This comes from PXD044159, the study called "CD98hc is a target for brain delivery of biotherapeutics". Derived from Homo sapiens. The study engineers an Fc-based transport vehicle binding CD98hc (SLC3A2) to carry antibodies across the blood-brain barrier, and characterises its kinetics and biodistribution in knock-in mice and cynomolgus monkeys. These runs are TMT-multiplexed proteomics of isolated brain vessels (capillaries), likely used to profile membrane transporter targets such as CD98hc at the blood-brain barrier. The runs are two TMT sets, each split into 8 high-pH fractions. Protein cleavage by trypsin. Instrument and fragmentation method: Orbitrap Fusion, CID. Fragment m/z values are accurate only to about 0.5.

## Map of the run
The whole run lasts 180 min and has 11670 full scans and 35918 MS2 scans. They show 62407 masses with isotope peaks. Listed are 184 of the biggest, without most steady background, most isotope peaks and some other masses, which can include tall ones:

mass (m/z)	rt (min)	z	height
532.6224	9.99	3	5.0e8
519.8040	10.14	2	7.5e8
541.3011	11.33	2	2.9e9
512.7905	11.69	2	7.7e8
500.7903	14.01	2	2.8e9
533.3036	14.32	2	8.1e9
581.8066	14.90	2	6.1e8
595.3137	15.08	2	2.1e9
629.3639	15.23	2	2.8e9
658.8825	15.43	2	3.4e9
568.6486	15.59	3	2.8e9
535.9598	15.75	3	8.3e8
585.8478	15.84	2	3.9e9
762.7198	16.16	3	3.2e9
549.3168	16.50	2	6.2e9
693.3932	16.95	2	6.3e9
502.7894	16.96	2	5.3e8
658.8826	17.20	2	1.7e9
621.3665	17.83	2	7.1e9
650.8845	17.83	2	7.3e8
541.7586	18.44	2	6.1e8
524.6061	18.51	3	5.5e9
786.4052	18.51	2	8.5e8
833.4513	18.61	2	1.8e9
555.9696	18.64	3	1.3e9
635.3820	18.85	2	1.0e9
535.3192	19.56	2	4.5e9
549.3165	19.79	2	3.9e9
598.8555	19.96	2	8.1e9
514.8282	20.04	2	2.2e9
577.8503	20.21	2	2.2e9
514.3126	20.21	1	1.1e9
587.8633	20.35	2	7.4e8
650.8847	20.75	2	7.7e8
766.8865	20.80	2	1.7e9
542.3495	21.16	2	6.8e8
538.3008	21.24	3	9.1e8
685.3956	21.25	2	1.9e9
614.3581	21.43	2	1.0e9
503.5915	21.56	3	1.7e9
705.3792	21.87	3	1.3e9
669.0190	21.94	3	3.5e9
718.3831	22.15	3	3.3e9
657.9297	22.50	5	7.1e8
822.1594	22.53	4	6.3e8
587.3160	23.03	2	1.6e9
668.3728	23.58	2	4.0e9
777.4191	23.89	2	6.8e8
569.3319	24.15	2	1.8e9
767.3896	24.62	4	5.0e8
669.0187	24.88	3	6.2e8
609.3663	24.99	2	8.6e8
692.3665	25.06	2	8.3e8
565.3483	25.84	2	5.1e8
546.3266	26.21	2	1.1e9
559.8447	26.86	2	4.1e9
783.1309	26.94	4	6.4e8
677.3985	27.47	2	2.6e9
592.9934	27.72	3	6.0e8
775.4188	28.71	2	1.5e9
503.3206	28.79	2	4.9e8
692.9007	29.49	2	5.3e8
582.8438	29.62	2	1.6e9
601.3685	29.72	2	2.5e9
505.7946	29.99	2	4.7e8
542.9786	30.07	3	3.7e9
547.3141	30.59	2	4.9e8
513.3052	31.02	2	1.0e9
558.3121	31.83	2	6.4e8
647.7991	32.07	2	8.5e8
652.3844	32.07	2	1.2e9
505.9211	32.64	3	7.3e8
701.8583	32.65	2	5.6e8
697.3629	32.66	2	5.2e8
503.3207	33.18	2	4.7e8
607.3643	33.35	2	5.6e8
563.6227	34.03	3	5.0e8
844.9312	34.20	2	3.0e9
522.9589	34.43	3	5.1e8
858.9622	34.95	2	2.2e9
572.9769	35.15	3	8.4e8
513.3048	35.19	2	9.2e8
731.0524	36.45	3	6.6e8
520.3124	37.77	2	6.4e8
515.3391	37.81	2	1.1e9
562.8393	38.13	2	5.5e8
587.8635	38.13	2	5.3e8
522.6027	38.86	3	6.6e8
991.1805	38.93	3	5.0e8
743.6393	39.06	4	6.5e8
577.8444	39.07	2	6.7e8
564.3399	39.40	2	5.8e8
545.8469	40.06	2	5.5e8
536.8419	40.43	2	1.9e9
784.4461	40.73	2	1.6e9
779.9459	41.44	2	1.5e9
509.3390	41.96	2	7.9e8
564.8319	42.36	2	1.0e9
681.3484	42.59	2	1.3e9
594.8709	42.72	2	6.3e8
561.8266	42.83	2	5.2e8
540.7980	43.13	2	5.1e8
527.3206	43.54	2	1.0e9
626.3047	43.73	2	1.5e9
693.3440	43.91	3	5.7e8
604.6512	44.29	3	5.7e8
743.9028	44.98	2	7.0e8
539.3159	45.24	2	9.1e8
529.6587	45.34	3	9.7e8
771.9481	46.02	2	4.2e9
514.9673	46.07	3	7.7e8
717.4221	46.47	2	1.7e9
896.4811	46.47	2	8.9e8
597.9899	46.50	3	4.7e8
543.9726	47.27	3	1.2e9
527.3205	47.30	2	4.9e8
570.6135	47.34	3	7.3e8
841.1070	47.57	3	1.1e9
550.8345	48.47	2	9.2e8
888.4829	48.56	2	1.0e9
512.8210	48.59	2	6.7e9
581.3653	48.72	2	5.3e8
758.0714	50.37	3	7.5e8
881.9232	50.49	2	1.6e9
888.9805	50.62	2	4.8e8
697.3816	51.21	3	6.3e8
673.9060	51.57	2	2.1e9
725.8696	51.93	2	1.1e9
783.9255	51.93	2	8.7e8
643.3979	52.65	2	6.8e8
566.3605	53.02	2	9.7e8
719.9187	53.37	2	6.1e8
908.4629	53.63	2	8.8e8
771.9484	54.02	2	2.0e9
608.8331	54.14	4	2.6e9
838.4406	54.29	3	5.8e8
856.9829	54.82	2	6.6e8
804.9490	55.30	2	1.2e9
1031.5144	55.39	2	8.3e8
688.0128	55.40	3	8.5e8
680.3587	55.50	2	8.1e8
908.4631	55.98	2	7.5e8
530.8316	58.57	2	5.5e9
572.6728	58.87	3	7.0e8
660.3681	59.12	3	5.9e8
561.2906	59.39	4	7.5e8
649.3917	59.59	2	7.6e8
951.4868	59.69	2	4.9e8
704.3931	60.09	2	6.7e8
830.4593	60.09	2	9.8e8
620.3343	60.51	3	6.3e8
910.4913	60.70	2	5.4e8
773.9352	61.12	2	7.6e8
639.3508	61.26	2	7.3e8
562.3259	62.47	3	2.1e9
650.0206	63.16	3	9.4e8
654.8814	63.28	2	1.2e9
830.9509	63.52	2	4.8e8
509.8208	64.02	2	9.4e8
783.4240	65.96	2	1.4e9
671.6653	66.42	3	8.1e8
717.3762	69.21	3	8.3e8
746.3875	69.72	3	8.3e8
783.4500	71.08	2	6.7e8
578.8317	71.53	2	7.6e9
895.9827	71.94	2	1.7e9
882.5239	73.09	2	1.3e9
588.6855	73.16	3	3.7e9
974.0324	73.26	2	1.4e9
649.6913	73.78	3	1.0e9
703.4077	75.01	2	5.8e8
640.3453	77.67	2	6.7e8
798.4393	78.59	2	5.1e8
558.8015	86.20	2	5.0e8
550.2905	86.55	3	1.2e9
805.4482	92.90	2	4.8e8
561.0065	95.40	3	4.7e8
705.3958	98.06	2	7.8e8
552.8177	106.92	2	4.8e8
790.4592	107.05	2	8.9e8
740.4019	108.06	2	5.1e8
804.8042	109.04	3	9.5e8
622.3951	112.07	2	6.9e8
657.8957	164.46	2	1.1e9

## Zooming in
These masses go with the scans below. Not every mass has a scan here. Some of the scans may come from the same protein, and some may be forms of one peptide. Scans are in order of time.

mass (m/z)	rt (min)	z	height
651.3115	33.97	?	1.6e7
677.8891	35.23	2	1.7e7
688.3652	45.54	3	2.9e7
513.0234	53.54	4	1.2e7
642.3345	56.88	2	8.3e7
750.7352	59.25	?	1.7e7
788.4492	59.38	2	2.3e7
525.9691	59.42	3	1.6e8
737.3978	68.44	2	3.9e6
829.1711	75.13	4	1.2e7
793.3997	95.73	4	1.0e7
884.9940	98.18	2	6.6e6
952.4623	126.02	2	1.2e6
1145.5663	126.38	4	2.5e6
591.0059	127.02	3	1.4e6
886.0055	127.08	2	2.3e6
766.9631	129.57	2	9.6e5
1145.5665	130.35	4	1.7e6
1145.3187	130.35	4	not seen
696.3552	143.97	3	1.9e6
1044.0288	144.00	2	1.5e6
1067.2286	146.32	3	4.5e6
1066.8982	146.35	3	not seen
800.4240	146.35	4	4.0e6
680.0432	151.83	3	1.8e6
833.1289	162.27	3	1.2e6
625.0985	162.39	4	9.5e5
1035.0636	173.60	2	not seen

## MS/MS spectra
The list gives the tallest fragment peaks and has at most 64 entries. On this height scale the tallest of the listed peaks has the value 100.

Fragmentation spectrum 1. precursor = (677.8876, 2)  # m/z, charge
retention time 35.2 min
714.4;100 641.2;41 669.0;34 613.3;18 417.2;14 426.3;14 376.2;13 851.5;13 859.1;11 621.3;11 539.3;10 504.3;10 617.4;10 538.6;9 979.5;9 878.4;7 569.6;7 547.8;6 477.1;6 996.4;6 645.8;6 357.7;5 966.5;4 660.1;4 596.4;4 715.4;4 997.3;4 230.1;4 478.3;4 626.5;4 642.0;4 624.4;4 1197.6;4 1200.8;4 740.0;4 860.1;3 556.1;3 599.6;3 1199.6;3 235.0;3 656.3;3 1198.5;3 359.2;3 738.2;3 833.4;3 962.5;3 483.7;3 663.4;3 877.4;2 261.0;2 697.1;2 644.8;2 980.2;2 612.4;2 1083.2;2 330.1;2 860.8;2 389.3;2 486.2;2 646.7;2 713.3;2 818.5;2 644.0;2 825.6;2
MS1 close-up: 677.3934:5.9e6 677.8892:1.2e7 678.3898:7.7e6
Best candidate: IFQDHPLQK[+229.1629] - 99%
Explained peaks: 261.0 b2 | 357.7 y4++ | 359.2 y1-NH3 | 376.2 y1 | 389.3 b3 | 417.2 b7-H2O++ or y5-H2O++ | 426.3 y5++ or b7++ | 486.2 b4-H2O | 504.3 y2 | 547.8 y7++ | 617.4 y3 | 621.3 y8++ | 641.2 b5 | 642.0 b5 isotope | 669.0 precursor-H2O++ | 714.4 y4 | 715.4 y4 isotope | 738.2 b6 | 851.5 y5 | 966.5 y6 | 979.5 b8

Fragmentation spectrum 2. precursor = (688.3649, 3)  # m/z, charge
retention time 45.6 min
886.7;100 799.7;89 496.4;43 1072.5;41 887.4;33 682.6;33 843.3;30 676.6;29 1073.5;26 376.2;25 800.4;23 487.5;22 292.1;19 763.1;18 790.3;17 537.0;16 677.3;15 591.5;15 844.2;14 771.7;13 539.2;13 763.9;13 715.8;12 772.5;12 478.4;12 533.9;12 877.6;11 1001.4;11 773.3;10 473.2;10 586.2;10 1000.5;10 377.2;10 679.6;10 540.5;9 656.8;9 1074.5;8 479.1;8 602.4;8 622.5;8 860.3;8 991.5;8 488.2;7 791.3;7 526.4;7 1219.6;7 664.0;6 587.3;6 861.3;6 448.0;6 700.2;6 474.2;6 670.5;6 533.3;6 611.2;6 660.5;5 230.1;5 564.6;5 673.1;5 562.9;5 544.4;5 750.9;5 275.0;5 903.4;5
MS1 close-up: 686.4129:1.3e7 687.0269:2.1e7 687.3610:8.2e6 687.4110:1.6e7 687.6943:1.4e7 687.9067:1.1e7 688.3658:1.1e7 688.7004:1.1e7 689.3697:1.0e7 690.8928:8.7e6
Best candidate: YQSSPAK[+229.1629]PDSSFYK[+229.1629] - 99%
Explained peaks: 275.0 b2-NH3 | 292.1 b2 | 376.2 y1 | 448.0 b4-H2O | 496.4 b7++ | 533.3 y10+++ | 537.0 y7++ | 539.2 y2 | 591.5 y12+++ | 602.4 b9++ | 682.6 precursor-H2O+++ | 715.8 y8++ | 750.9 y9++ | 763.1 b12++ | 799.7 y10++ | 843.3 y11++ or y5-NH3 | 860.3 y5 | 877.6 y12-H2O++ | 886.7 y12++ | 991.5 b7 | 1072.5 y7 | 1073.5 y7 isotope

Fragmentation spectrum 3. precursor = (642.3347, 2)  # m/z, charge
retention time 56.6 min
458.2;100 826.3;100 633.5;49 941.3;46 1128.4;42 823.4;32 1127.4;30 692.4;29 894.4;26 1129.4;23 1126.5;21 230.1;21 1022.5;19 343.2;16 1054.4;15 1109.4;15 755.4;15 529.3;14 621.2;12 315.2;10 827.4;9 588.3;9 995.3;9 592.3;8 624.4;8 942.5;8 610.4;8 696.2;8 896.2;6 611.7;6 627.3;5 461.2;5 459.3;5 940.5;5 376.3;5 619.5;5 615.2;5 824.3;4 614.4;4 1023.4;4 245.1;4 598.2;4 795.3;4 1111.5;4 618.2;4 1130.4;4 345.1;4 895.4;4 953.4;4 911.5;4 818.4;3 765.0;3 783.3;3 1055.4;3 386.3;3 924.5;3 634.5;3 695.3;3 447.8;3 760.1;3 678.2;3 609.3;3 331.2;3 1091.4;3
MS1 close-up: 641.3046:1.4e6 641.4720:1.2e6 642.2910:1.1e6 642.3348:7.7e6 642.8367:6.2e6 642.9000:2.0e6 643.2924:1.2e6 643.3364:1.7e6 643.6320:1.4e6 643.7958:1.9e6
Best candidate: [+229.1629]-IDAYMAQSR - 99%
Explained peaks: 245.1 y2-NH3 | 315.2 a1 | 343.2 b1 | 458.2 b2 | 459.3 b2 isotope | 461.2 y4 | 529.3 b3 | 592.3 y5 | 633.5 precursor-H2O++ | 692.4 b4 | 755.4 y6 | 823.4 b5 | 824.3 b5 isotope | 826.3 y7 | 827.4 y7 isotope | 894.4 b6 | 895.4 b6 isotope | 941.3 y8 | 942.5 y8 isotope | 1022.5 b7 | 1023.4 b7 isotope | 1109.4 b8

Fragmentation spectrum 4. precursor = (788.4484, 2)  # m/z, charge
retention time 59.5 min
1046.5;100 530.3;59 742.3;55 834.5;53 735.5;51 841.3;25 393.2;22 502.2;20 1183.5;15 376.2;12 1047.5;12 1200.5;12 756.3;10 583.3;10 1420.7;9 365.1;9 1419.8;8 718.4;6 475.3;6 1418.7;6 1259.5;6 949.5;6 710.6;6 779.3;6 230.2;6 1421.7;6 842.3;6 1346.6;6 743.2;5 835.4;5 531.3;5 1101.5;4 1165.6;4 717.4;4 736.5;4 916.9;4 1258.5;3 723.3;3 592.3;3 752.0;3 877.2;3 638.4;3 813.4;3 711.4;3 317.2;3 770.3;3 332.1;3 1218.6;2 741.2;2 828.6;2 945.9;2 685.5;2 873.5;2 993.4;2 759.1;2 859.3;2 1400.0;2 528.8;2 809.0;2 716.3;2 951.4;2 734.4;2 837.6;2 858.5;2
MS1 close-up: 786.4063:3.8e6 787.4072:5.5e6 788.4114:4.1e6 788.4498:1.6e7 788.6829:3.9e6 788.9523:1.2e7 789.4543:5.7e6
Best candidate: [+229.1629]-YHPDVPYVK[+229.1629] - 99%
Explained peaks: 365.1 a1 | 376.2 y1 | 393.2 b1 | 475.3 y2 | 502.2 a2 | 530.3 b2 | 531.3 b2 isotope | 583.3 y8-H2O++ | 592.3 y8++ | 638.4 y3 | 717.4 y4-H2O | 718.4 y4-NH3 | 735.5 y4 | 736.5 y4 isotope | 742.3 b4 | 743.2 b4 isotope | 779.3 precursor-H2O++ | 813.4 a5 | 834.5 y5 | 835.4 y5 isotope | 841.3 b5 | 842.3 b5 isotope | 949.5 y6 | 1046.5 y7 | 1047.5 y7 isotope | 1101.5 b7 | 1165.6 y8-H2O | 1183.5 y8 | 1200.5 b8

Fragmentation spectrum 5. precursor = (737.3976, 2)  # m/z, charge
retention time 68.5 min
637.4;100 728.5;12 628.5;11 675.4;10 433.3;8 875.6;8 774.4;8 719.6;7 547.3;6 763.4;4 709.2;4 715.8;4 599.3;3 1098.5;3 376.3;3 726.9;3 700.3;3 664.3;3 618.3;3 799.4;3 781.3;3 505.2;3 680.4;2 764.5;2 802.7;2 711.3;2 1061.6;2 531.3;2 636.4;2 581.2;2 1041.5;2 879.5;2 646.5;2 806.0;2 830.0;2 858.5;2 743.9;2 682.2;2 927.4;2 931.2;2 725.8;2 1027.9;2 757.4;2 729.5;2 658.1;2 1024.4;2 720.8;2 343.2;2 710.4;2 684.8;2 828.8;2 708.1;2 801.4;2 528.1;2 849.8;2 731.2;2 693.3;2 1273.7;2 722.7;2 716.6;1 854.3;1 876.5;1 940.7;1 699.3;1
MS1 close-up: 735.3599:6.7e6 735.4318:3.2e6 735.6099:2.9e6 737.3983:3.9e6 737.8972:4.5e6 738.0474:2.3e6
Best candidate: SLPDWTVQNGK[+229.1629] - 99%
Explained peaks: 376.3 y1 | 433.3 y2 | 531.3 y7++ | 547.3 y3 | 581.2 b5-H2O | 599.3 b5 | 628.5 y9-H2O++ | 637.4 y9++ | 675.4 y4 | 700.3 b6 | 728.5 precursor-H2O++ | 774.4 y5 | 781.3 b7-H2O | 799.4 b7 | 875.6 y6 | 876.5 y6 isotope | 1041.5 b9 | 1061.6 y7 | 1098.5 b10

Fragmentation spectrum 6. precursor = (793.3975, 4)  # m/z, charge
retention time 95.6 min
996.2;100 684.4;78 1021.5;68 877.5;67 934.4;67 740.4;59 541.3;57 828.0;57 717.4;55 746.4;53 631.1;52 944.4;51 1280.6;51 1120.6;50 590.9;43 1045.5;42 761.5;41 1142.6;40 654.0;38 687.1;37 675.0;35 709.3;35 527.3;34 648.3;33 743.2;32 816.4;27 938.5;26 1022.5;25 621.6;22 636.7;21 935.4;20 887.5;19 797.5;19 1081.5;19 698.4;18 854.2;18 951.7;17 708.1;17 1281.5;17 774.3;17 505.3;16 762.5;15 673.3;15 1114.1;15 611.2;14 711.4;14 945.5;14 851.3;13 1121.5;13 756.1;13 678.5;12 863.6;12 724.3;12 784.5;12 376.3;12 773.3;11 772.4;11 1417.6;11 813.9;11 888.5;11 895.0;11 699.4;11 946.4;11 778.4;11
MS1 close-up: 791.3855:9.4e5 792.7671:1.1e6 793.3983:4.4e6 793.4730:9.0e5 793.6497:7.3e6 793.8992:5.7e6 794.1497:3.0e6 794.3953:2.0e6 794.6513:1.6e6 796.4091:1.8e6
Best candidate: [+229.1629]-DSIQTLGHVDSSGQVHC[+57.0215]VSPLLYESGR - 99%
Explained peaks: 527.3 b3-H2O | 541.3 b8++ | 590.9 b9++ | 611.2 y5 | 631.1 b16+++ | 648.3 b10++ | 673.3 b4 | 684.4 b17+++ | 709.3 y12++ | 717.4 b18+++ | 724.3 y6 | 743.2 y20+++ | 746.4 b19+++ or a5 | 774.3 b5 | 813.9 y14-H2O++ | 816.4 b21+++ | 828.0 b14++ | 851.3 y15++ | 854.2 b22+++ | 877.5 b15++ | 887.5 b6 | 888.5 b6 isotope | 895.0 y16++ | 934.4 y8 | 935.4 y8 isotope | 938.5 y17++ | 944.4 b7 | 945.5 b7 isotope | 951.7 b24+++ | 996.2 y18++ | 1021.5 y9 | 1022.5 y9 isotope | 1045.5 y19++ | 1081.5 b8 | 1114.1 y20++ | 1120.6 y10 | 1121.5 y10 isotope | 1142.6 y21++ | 1280.6 y11 | 1281.5 y11 isotope | 1417.6 y12

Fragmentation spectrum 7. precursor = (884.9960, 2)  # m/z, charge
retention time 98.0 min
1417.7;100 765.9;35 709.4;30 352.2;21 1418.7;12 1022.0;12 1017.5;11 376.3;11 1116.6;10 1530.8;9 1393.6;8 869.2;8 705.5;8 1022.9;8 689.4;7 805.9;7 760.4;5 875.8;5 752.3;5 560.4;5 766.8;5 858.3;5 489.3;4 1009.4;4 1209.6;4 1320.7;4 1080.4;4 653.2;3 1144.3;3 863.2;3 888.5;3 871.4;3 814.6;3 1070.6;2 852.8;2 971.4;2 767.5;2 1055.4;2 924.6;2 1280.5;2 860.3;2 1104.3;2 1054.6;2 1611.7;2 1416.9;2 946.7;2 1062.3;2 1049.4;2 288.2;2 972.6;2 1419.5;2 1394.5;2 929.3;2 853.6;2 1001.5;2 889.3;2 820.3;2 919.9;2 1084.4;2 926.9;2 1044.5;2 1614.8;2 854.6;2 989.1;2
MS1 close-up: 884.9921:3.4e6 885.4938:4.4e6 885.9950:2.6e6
Best candidate: THLPGFVEQAEALK[+229.1629] - 99%
Explained peaks: 352.2 b3 | 376.3 y1 | 489.3 y2 | 560.4 y3 | 653.2 b6 | 689.4 y4 | 709.4 y11++ | 752.3 b7 | 760.4 y5 | 765.9 y12++ | 888.5 y6 | 889.3 y6 isotope | 1009.4 b9 | 1017.5 y7 | 1080.4 b10 | 1116.6 y8 | 1209.6 b11 | 1280.5 b12 | 1320.7 y10 | 1393.6 b13 | 1394.5 b13 isotope | 1417.7 y11 | 1418.7 y11 isotope | 1530.8 y12

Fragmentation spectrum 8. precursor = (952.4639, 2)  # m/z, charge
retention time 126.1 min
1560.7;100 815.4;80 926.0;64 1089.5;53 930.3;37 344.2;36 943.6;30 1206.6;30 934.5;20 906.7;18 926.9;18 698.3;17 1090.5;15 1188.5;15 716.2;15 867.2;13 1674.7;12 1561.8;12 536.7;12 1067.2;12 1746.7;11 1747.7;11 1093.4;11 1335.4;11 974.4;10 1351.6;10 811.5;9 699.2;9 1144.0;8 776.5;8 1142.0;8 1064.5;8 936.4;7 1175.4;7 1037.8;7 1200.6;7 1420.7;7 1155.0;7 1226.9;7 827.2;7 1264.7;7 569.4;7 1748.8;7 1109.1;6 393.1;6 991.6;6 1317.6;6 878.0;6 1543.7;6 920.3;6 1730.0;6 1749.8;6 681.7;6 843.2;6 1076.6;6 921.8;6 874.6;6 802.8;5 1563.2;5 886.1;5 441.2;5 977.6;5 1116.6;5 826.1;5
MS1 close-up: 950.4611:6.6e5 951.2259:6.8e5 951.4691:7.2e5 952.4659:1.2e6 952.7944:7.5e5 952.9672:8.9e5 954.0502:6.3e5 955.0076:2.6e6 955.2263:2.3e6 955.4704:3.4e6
Best candidate: [+229.1629]-NPQELYDVYC[+57.0215]FAR - 99%
Explained peaks: 344.2 b1 | 393.1 y3 | 441.2 b2 | 569.4 b3 | 698.3 b4 | 716.2 y5 | 811.5 b5 | 815.4 y6 | 930.3 y7 | 943.6 precursor-H2O++ | 974.4 b6 | 1089.5 b7 | 1090.5 b7 isotope | 1093.4 y8 | 1188.5 b8 or y9-H2O | 1206.6 y9 | 1317.6 y10-H2O | 1335.4 y10 | 1351.6 b9 | 1543.7 y12-NH3 | 1560.7 y12 | 1561.8 y12 isotope

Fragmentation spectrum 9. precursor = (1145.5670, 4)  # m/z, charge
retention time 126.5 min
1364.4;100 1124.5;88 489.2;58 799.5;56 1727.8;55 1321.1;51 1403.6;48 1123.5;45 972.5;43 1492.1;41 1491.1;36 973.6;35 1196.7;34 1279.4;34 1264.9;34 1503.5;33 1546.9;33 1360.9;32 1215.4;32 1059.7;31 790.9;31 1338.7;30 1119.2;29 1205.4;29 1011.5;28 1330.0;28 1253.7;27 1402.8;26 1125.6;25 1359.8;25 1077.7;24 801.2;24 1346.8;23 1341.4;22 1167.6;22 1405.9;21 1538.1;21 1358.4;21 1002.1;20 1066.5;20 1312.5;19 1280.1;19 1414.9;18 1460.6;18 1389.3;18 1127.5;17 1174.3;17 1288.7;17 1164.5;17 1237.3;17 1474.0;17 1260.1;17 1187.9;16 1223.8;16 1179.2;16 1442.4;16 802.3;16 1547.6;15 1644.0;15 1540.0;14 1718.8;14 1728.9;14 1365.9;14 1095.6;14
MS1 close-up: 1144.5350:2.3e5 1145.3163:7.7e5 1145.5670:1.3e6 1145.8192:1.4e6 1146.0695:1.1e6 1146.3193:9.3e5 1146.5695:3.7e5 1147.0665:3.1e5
Best candidate: [+229.1629]-SGDPSQPLLPQHSSLETQLFC[+57.0215]EQGDGGTEGHSPSGILEK[+229.1629] with an M+1 precursor - 98%
Explained peaks: 489.2 b3 | 799.5 y14++ | 972.5 y7 | 1011.5 b8 | 1059.7 y8 | 1066.5 b18++ | 1123.5 b19++ | 1124.5 b9 | 1125.6 b9 isotope | 1167.6 y20++ | 1196.7 y9 | 1253.7 y10 | 1260.1 y33+++ | 1321.1 b36+++ | 1338.7 y23++ | 1341.4 b22++ | 1364.4 y36+++ | 1403.6 y24++ | 1491.1 b25++ | 1503.5 y26++ | 1546.9 y27++ | 1727.8 y30++

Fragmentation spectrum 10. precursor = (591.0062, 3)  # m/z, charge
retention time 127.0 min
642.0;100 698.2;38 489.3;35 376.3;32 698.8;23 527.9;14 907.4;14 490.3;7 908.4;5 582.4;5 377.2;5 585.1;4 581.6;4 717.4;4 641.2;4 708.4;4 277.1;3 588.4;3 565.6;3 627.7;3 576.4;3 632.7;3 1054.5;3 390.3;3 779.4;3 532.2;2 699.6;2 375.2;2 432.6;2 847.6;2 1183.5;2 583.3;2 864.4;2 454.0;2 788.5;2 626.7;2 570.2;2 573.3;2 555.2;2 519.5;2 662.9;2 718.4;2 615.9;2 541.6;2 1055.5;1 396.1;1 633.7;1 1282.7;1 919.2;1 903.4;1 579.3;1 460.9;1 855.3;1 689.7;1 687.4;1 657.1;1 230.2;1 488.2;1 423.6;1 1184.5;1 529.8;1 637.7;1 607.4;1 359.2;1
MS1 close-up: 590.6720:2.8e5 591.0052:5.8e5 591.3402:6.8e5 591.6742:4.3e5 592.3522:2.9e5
Best candidate: [+229.1629]-ISYDAQFEVIK[+229.1629] - 99%
Explained peaks: 376.3 y1 | 377.2 y1 isotope | 390.3 b5++ | 432.6 y5++ | 489.3 y2 | 490.3 y2 isotope | 527.9 b7++ | 532.2 y7++ | 585.1 precursor-H2O+++ | 588.4 y3 | 632.7 b9-H2O++ | 642.0 b9++ | 698.2 b10++ | 708.4 b4 | 717.4 y4 | 718.4 y4 isotope | 779.4 b5 | 907.4 b6 | 908.4 b6 isotope | 1054.5 b7 | 1055.5 b7 isotope | 1183.5 b8 | 1184.5 b8 isotope

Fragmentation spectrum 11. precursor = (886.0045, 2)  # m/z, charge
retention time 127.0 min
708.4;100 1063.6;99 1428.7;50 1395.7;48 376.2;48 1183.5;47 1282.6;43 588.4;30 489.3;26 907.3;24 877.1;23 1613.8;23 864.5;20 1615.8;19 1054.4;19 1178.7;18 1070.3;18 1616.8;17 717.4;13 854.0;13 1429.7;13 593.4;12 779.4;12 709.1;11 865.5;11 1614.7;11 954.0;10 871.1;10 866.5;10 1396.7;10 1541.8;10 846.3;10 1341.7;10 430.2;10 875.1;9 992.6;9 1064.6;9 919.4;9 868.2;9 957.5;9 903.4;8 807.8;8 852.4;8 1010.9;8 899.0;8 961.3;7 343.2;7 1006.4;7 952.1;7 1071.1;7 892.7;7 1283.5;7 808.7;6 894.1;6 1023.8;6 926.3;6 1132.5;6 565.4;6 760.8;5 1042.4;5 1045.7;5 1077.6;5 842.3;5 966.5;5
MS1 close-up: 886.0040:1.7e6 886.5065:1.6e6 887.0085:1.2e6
Same neutral mass as scan 10, in a different charge state and at about the same time. The peaks in common include scan 10's b5, b6, b7, b8, y1, y2, y3 and y4.
Best candidate: [+229.1629]-ISYDAQFEVIK[+229.1629] - 99%
Explained peaks: 343.2 b1 | 376.2 y1 | 430.2 b2 | 489.3 y2 | 565.4 a3 | 588.4 y3 | 593.4 b3 | 708.4 b4 | 717.4 y4 | 779.4 b5 | 864.5 y5 | 865.5 y5 isotope | 877.1 precursor-H2O++ | 907.3 b6 | 992.6 y6 | 1045.7 y7-H2O | 1054.4 b7 | 1063.6 y7 | 1064.6 y7 isotope | 1178.7 y8 | 1183.5 b8 | 1282.6 b9 | 1283.5 b9 isotope | 1341.7 y9 | 1395.7 b10 | 1396.7 b10 isotope | 1428.7 y10 | 1429.7 y10 isotope

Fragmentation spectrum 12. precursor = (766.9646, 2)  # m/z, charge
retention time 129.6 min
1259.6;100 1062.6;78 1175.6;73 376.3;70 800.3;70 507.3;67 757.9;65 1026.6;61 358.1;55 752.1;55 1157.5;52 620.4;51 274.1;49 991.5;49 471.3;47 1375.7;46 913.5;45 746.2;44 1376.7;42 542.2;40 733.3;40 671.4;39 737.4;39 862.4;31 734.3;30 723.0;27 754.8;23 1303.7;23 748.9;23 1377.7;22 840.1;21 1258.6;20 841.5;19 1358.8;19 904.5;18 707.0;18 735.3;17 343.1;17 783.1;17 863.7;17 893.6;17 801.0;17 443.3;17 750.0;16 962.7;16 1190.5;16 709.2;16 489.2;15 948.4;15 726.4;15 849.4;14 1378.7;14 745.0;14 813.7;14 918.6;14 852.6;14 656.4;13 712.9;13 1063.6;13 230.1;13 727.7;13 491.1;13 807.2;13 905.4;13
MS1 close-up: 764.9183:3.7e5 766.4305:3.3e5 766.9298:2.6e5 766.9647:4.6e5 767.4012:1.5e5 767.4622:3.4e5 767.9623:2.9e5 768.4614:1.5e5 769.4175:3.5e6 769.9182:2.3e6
Best candidate: [+229.1629]-QLAEEILMK[+229.1629] - 90%
Explained peaks: 358.1 b1 | 376.3 y1 | 443.3 a2 | 471.3 b2 | 489.2 y2-H2O | 507.3 y2 | 542.2 b3 | 620.4 y3 | 671.4 b4 | 733.3 y4 | 757.9 precursor-H2O++ | 800.3 b5 | 862.4 y5 | 913.5 b6 | 991.5 y6 | 1026.6 b7 | 1062.6 y7 | 1063.6 y7 isotope | 1157.5 b8 | 1175.6 y8

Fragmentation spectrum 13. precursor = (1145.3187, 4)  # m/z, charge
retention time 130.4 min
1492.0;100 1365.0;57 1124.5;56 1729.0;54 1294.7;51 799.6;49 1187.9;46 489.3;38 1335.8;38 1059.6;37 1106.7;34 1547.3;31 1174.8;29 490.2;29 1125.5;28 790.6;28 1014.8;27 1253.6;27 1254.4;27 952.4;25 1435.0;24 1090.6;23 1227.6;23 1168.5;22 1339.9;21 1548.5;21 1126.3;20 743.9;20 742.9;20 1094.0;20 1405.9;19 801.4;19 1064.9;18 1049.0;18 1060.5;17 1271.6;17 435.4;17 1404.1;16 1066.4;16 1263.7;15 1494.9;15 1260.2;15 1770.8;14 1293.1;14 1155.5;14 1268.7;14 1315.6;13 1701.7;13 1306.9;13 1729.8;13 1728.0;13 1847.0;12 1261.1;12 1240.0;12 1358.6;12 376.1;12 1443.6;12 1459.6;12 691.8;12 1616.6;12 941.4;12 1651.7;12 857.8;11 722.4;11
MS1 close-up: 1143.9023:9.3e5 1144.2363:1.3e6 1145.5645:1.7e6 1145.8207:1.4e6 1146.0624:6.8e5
Best candidate: [+229.1629]-SGDPSQPLLPQHSSLETQLFC[+57.0215]EQGDGGTEGHSPSGILEK[+229.1629] - 90%
Explained peaks: 376.1 y1 | 489.3 b3 | 691.8 y11++ | 743.9 b12++ | 799.6 y14++ | 801.4 b6 | 1059.6 y8 | 1060.5 y8 isotope | 1094.0 y19++ | 1124.5 b9 | 1125.5 b9 isotope | 1253.6 y10 | 1260.2 y33+++ | 1459.6 y25++ | 1728.0 y30++

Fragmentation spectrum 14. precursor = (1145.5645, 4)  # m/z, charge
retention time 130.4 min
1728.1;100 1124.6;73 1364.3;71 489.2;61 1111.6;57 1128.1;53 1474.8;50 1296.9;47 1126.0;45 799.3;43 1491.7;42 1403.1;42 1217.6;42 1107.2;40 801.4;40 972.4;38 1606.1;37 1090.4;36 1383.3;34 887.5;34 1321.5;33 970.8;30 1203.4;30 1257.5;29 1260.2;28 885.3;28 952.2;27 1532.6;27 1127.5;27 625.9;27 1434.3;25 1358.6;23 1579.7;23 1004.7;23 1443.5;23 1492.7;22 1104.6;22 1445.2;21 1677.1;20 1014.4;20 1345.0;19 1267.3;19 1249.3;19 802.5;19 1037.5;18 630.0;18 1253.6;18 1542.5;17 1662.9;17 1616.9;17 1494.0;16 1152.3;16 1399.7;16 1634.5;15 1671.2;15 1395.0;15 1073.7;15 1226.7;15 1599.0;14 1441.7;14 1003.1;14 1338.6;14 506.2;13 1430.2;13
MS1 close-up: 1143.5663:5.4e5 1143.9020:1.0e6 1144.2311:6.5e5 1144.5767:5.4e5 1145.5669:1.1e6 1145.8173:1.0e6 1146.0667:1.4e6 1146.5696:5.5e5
Best candidate: [+229.1629]-SGDPSQPLLPQ[+0.9840]HSSLETQLFC[+57.0215]EQGDGGTEGHSPSGILEK[+229.1629] - 40% / [+229.1629]-SGDPSQPLLPQHSSLETQLFC[+57.0215]EQGDGGTEGHSPSGILEK[+229.1629] with an M+1 precursor - 20% / [+229.1629]-SGDPSQPLLPQHSSLETQLFC[+57.0215]EQ[+0.9840]GDGGTEGHSPSGILEK[+229.1629] - 15% / [+229.1629]-SGDPSQPLLPQHSSLETQ[+0.9840]LFC[+57.0215]EQGDGGTEGHSPSGILEK[+229.1629] - 5% / another sequence or form - 20%
Explained peaks (best match): 489.2 b3 | 801.4 b6 | 802.5 b6 isotope | 885.3 y16++ | 972.4 y7 | 1003.1 b17++ | 1124.6 b9 | 1203.4 b32+++ or b10-H2O | 1253.6 y10 | 1321.5 b36+++ | 1338.6 y23++ | 1364.3 y36+++ | 1403.1 y24++ | 1434.3 b24++ | 1491.7 b25++ | 1728.1 y30++

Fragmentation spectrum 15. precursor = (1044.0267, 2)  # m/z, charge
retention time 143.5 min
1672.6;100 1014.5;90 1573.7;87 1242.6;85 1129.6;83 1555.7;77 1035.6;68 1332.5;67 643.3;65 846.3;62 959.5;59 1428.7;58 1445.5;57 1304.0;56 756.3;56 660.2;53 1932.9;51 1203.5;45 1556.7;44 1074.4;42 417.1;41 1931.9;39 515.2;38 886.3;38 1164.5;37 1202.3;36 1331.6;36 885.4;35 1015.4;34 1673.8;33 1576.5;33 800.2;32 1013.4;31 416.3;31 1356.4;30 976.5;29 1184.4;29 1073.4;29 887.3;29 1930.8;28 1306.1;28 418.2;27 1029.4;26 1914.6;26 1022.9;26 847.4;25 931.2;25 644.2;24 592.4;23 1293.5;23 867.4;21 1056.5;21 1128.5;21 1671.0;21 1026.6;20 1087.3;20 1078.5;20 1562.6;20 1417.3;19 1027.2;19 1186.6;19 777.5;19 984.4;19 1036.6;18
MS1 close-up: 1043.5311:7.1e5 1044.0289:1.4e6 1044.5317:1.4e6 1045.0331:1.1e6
Best candidate: [+229.1629]-WVQLEENLGENGAWGR - 99%
Explained peaks: 416.3 b1 | 418.2 y3 | 515.2 b2 | 643.3 b3 | 644.2 b3 isotope | 660.2 y6 | 756.3 b4 | 846.3 y8 | 847.4 y8 isotope | 867.4 b5-H2O | 885.4 b5 | 959.5 y9 | 1014.5 b6 | 1015.4 b6 isotope | 1056.5 y10-NH3 | 1073.4 y10 | 1128.5 b7 | 1184.4 y11-H2O | 1202.3 y11 | 1331.6 y12

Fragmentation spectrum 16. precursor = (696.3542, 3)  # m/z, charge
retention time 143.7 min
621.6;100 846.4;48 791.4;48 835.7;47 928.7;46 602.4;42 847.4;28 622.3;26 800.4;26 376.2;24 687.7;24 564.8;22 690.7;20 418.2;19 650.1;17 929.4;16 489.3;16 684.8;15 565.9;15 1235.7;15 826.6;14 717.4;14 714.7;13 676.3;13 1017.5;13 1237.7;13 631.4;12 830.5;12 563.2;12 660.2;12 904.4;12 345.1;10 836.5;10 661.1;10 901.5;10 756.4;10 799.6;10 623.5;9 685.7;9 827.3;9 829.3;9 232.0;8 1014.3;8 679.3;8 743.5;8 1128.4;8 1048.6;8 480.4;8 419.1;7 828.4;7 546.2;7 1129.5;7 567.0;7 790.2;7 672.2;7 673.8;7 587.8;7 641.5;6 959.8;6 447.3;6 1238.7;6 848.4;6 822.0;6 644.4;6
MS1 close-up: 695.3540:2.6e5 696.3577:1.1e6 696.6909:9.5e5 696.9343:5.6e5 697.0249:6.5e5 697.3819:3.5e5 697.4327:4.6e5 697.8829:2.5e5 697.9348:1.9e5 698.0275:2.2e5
Same neutral mass as scan 15, at another charge and at about the same time. The peaks in common include scan 15's b4, b7, y3, y6 and y8.
Best candidate: [+229.1629]-WVQLEENLGENGAWGR - 99%
Explained peaks: 232.0 y2 | 418.2 y3 | 419.1 y3 isotope | 480.4 y9++ | 489.3 y4 | 546.2 y5 | 621.6 b8++ | 650.1 b9++ | 660.2 y6 | 690.7 precursor-H2O+++ | 714.7 b10++ | 756.4 b4 | 791.4 b12-H2O++ | 826.6 b13-H2O++ | 835.7 b13++ | 846.4 y8 | 847.4 y8 isotope | 928.7 b14++ | 1128.4 b7

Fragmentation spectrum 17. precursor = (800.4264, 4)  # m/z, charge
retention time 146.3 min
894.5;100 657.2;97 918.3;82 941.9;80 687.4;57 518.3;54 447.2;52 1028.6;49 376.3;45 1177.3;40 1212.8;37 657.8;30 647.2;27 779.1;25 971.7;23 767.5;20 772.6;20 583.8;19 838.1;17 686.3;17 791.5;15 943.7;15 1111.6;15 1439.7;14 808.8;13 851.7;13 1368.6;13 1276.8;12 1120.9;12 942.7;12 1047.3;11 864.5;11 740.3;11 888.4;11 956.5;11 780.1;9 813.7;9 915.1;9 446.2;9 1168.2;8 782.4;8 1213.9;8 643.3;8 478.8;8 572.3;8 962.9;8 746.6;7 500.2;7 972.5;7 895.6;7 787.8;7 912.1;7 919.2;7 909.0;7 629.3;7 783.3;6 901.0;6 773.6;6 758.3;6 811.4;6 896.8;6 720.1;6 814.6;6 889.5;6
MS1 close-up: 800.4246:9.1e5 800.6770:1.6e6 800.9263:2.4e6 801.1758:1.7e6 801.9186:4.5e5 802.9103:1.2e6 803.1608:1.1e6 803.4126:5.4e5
Best candidate: [+229.1629]-HDPTFEPLFPSETTLNPSLAQEAAK[+229.1629] - 99%
Explained peaks: 376.3 y1 | 447.2 y2 | 478.8 b6++ | 518.3 y3 | 572.3 y9++ | 583.8 b8++ | 647.2 y4 | 657.2 b9++ | 813.7 b12++ | 851.7 y14++ | 864.5 b13++ | 915.1 b14++ | 943.7 y16++ | 956.5 b6 | 971.7 b15++ | 1028.6 b16++ | 1111.6 b18-H2O++ | 1120.9 b18++ | 1168.2 b19-H2O++ | 1177.3 b19++ | 1212.8 b20++ | 1276.8 b21++

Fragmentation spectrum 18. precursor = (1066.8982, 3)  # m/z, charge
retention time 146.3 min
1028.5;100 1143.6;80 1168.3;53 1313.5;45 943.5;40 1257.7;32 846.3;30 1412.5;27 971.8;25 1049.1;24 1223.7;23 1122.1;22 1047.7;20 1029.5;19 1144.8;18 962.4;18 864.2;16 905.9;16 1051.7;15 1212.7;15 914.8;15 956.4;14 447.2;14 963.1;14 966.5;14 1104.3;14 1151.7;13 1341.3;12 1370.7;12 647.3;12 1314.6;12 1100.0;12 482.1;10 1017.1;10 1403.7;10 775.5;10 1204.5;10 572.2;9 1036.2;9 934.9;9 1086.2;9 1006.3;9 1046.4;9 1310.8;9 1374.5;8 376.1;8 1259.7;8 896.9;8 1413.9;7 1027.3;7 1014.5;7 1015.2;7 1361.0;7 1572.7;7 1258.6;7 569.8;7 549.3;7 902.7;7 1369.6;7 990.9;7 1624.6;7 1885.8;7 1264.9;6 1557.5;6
Same neutral mass as scan 17, in a different charge state and at about the same time. Shared peaks include scan 17's b15++, b16++, b20++, y1, y2, y4, y9++ and y16++.
Best candidate: [+229.1629]-HDPTFEPLFPSETTLNPSLAQEAAK[+229.1629] - 99%
Explained peaks: 376.1 y1 | 447.2 y2 | 482.1 b2 | 572.2 y9++ | 647.3 y4 | 775.5 y5 | 846.3 y6 | 864.2 b13++ | 905.9 b14-H2O++ | 914.8 b14++ | 943.5 y16++ | 956.4 b6 | 962.4 b15-H2O++ | 971.8 b15++ | 1017.1 y17++ | 1028.5 b16++ | 1046.4 y8 | 1122.1 y19++ | 1143.6 y9 | 1168.3 b19-H2O++ | 1212.7 b20++ | 1257.7 y10 | 1258.6 y10 isotope | 1310.8 y22++ | 1313.5 b9 | 1314.6 b9 isotope | 1341.3 b22++ | 1370.7 y11 | 1412.5 b24++ | 1572.7 y13 | 1885.8 y16

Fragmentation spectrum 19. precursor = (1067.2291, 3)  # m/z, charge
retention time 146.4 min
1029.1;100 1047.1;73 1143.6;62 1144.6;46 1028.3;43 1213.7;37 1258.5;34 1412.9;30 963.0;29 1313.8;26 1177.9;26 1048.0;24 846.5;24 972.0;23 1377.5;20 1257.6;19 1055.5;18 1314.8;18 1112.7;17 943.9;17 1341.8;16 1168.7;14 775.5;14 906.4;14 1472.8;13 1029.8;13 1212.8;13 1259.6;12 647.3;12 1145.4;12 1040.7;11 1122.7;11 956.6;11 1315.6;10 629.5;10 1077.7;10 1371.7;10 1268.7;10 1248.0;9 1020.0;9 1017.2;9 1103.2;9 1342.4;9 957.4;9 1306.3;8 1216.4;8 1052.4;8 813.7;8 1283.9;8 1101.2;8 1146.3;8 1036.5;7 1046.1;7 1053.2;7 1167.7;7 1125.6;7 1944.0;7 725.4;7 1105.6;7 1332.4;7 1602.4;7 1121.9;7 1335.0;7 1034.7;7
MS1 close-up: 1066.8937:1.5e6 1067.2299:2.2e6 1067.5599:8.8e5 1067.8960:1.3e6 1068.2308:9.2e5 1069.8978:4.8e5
Best candidate: [+229.1629]-HDPTFEPLFPSETTLN[+0.9840]PSLAQEAAK[+229.1629] - 45% / another sequence or form - 55%
Explained peaks: 629.5 y4-H2O | 647.3 y4 | 775.5 y5 | 813.7 b12++ | 846.5 y6 | 943.9 y16++ | 956.6 b6 | 1020.0 b16-H2O++ | 1029.1 b16++ | 1036.5 b7-NH3 | 1077.7 b17++ | 1122.7 y19++ | 1125.6 y9-H2O | 1143.6 y9 | 1144.6 y9 isotope | 1168.7 b19-H2O++ | 1177.9 b19++ | 1258.5 y10 | 1259.6 y10 isotope | 1313.8 b9 | 1314.8 b9 isotope | 1341.8 b22++ | 1371.7 y11 | 1377.5 b23++ | 1412.9 b24++ | 1472.8 y12

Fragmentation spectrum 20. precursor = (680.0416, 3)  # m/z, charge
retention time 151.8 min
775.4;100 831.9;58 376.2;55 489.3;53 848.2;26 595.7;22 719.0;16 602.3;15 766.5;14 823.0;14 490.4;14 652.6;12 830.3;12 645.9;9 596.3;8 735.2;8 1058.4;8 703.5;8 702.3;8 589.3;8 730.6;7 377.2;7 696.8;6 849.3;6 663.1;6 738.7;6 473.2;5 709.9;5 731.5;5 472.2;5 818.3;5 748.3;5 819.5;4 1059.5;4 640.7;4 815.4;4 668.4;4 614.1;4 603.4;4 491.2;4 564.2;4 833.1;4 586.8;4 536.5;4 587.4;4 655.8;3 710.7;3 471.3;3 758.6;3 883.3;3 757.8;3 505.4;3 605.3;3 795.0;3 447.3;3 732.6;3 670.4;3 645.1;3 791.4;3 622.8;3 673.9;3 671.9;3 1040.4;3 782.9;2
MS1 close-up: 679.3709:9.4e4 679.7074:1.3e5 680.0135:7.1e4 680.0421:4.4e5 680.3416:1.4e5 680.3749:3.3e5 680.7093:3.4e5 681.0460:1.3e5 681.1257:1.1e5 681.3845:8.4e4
Best candidate: C[+57.0215]ESISGTLPISYQLLK[+229.1629] - 99%
Explained peaks: 376.2 y1 | 489.3 y2 | 490.4 y2 isotope | 595.7 y8++ | 602.3 y3 | 603.4 y3 isotope | 645.9 b12-H2O++ | 652.6 y9++ | 719.0 b13++ | 735.2 b7 | 775.4 b14++ or y12++ | 830.3 b8-H2O | 831.9 b15++ or y13++ | 848.2 b8 | 849.3 b8 isotope | 1058.4 b10 | 1059.5 b10 isotope

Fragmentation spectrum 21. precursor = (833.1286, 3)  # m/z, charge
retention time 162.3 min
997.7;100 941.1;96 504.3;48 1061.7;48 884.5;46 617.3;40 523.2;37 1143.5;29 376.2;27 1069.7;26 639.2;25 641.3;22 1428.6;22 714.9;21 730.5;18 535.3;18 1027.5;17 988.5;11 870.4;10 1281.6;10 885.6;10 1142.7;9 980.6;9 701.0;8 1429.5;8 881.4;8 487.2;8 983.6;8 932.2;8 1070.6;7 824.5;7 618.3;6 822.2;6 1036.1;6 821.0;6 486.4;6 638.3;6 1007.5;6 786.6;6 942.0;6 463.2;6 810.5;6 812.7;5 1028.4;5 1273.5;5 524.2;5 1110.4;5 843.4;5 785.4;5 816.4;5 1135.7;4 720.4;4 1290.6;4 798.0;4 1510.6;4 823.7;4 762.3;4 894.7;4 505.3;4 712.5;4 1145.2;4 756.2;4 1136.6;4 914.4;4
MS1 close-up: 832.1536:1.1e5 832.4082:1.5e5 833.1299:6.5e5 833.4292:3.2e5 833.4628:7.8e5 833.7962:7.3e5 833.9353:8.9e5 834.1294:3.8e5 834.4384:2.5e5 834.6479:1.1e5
Best candidate: C[+57.0215]TIQVTHLAQEFPEIIIQK[+229.1629] - 90%
Explained peaks: 376.2 y1 | 504.3 y2 | 505.3 y2 isotope | 535.3 y7++ | 617.3 y3 | 618.3 y3 isotope | 641.3 b11++ | 712.5 y4-H2O | 714.9 b12++ | 730.5 y4 | 843.4 y5 | 884.5 b15++ | 941.1 b16++ | 988.5 b17-H2O++ | 997.7 b17++ | 1007.5 b9-NH3 | 1061.7 b18++ | 1069.7 y7 | 1070.6 y7 isotope | 1281.6 b11 | 1428.6 b12 | 1429.5 b12 isotope

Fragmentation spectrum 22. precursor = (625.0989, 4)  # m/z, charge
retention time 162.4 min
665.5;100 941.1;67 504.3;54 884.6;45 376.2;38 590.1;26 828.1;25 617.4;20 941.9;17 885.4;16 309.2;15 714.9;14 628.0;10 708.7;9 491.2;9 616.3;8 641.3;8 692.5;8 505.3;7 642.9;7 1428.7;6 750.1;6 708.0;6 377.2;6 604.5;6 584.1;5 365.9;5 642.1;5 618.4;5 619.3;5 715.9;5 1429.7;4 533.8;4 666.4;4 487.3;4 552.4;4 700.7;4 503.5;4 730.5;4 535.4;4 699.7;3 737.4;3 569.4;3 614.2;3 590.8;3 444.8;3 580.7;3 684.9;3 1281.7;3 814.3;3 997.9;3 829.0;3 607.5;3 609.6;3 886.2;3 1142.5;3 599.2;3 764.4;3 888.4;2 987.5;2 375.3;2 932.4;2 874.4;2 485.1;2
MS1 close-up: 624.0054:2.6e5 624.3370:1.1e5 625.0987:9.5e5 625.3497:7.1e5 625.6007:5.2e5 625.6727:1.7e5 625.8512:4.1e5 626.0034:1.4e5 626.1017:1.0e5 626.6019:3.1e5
The same neutral mass as scan 21, in a different charge state and at about the same time. Shared peaks include that scan's b12++, b15++, b16++, y1, y2, y3, y4 and y7++.
Best candidate: C[+57.0215]TIQVTHLAQEFPEIIIQK[+229.1629] - 99%
Explained peaks: 309.2 y3++ | 376.2 y1 | 377.2 y1 isotope | 504.3 y2 | 505.3 y2 isotope | 535.4 y7++ | 617.4 y3 | 618.4 y3 isotope | 641.3 b11++ | 708.7 y16+++ | 714.9 b12++ | 730.5 y4 | 737.4 y10++ | 828.1 b14++ | 884.6 b15++ | 941.1 b16++ | 1281.7 b11 | 1428.7 b12 | 1429.7 b12 isotope

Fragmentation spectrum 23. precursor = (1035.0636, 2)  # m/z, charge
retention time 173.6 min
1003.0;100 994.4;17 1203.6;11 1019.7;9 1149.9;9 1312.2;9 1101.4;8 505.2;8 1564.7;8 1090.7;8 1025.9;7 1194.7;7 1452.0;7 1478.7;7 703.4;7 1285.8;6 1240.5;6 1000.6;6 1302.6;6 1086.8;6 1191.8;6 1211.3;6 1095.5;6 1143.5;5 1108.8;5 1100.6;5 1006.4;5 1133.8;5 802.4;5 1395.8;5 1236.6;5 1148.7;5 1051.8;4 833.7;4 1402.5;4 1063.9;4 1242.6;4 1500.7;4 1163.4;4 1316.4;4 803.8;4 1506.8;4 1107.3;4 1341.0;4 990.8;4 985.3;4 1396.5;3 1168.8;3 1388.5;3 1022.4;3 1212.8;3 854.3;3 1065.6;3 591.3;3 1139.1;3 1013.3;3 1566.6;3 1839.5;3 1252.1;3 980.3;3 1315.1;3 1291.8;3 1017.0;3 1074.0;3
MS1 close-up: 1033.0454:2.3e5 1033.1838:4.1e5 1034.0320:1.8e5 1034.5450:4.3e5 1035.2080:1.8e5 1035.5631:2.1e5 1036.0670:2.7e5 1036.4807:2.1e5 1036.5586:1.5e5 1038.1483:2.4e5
Best candidate: [+229.1629]-VYVELQELVM[+15.9949]DEK[+229.1629] - 90%
Explained peaks: 505.2 y2 | 591.3 b3 | 1090.7 b7 | 1203.6 b8 | 1236.6 y8 | 1285.8 b9-NH3 | 1302.6 b9 | 1478.7 y10 | 1564.7 b11

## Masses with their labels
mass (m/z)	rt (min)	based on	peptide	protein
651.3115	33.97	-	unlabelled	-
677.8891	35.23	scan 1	IFQDHPLQK[+229.1629]	SLC4A1
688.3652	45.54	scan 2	YQSSPAK[+229.1629]PDSSFYK[+229.1629]	SLC4A1
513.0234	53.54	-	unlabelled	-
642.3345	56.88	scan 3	[+229.1629]-IDAYMAQSR	SLC4A1
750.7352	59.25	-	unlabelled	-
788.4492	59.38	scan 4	[+229.1629]-YHPDVPYVK[+229.1629]	SLC4A1
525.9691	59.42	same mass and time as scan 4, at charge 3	[+229.1629]-YHPDVPYVK[+229.1629]	SLC4A1
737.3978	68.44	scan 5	SLPDWTVQNGK[+229.1629]	PECAM1
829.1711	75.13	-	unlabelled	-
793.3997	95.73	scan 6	[+229.1629]-DSIQTLGHVDSSGQVHC[+57.0215]VSPLLYESGR	SUSD2
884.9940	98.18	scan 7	THLPGFVEQAEALK[+229.1629]	PRDX5
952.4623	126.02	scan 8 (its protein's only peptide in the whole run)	[+229.1629]-NPQELYDVYC[+57.0215]FAR	NCAN (rests on one peptide)
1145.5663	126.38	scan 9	[+229.1629]-SGDPSQPLLPQHSSLETQLFC[+57.0215]EQGDGGTEGHSPSGILEK[+229.1629] with an M+1 precursor	SLC4A1
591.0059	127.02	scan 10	[+229.1629]-ISYDAQFEVIK[+229.1629]	PECAM1
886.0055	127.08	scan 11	[+229.1629]-ISYDAQFEVIK[+229.1629]	PECAM1
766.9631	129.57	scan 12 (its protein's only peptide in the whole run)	[+229.1629]-QLAEEILMK[+229.1629]	GRAPL (or a close relative) (rests on one peptide)
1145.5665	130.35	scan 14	[+229.1629]-SGDPSQPLLPQ[+0.9840]HSSLETQLFC[+57.0215]EQGDGGTEGHSPSGILEK[+229.1629] (only a guess)	SLC4A1, if the peptide is right
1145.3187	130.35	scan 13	[+229.1629]-SGDPSQPLLPQHSSLETQLFC[+57.0215]EQGDGGTEGHSPSGILEK[+229.1629]	SLC4A1
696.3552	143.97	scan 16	[+229.1629]-WVQLEENLGENGAWGR	SLC4A1
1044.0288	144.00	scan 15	[+229.1629]-WVQLEENLGENGAWGR	SLC4A1
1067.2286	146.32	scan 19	[+229.1629]-HDPTFEPLFPSETTLN[+0.9840]PSLAQEAAK[+229.1629] (only a guess)	SUSD2, if the peptide is right
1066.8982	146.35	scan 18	[+229.1629]-HDPTFEPLFPSETTLNPSLAQEAAK[+229.1629]	SUSD2
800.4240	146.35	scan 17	[+229.1629]-HDPTFEPLFPSETTLNPSLAQEAAK[+229.1629]	SUSD2
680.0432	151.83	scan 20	C[+57.0215]ESISGTLPISYQLLK[+229.1629]	PECAM1
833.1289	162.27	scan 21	C[+57.0215]TIQVTHLAQEFPEIIIQK[+229.1629]	PECAM1
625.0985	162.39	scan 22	C[+57.0215]TIQVTHLAQEFPEIIIQK[+229.1629]	PECAM1
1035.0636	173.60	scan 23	[+229.1629]-VYVELQELVM[+15.9949]DEK[+229.1629]	SLC4A1

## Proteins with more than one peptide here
- Scans 1, 2, 3, 4, 9, 13, 15, 16 and 23: 7 peptides of Band 3 anion transport protein (SLC4A1, P02730). These scans cover residues 57-69, 81-96, 181-219, 296-304, 347-360, 543-551 and 818-826 of its 911 residues. Scan 14 may belong here too.
- Scans 5, 10, 11, 20, 21 and 22: 4 peptides of Platelet endothelial cell adhesion molecule (PECAM1, P16284). These scans cover residues 41-51, 256-274, 413-423 and 431-446 of its 738 residues.
- Scans 6, 17 and 18: 2 peptides of Sushi domain-containing protein 2 (SUSD2, Q9UGT4). These scans cover residues 99-125 and 657-681 of its 822 residues. Scan 19 may belong here too.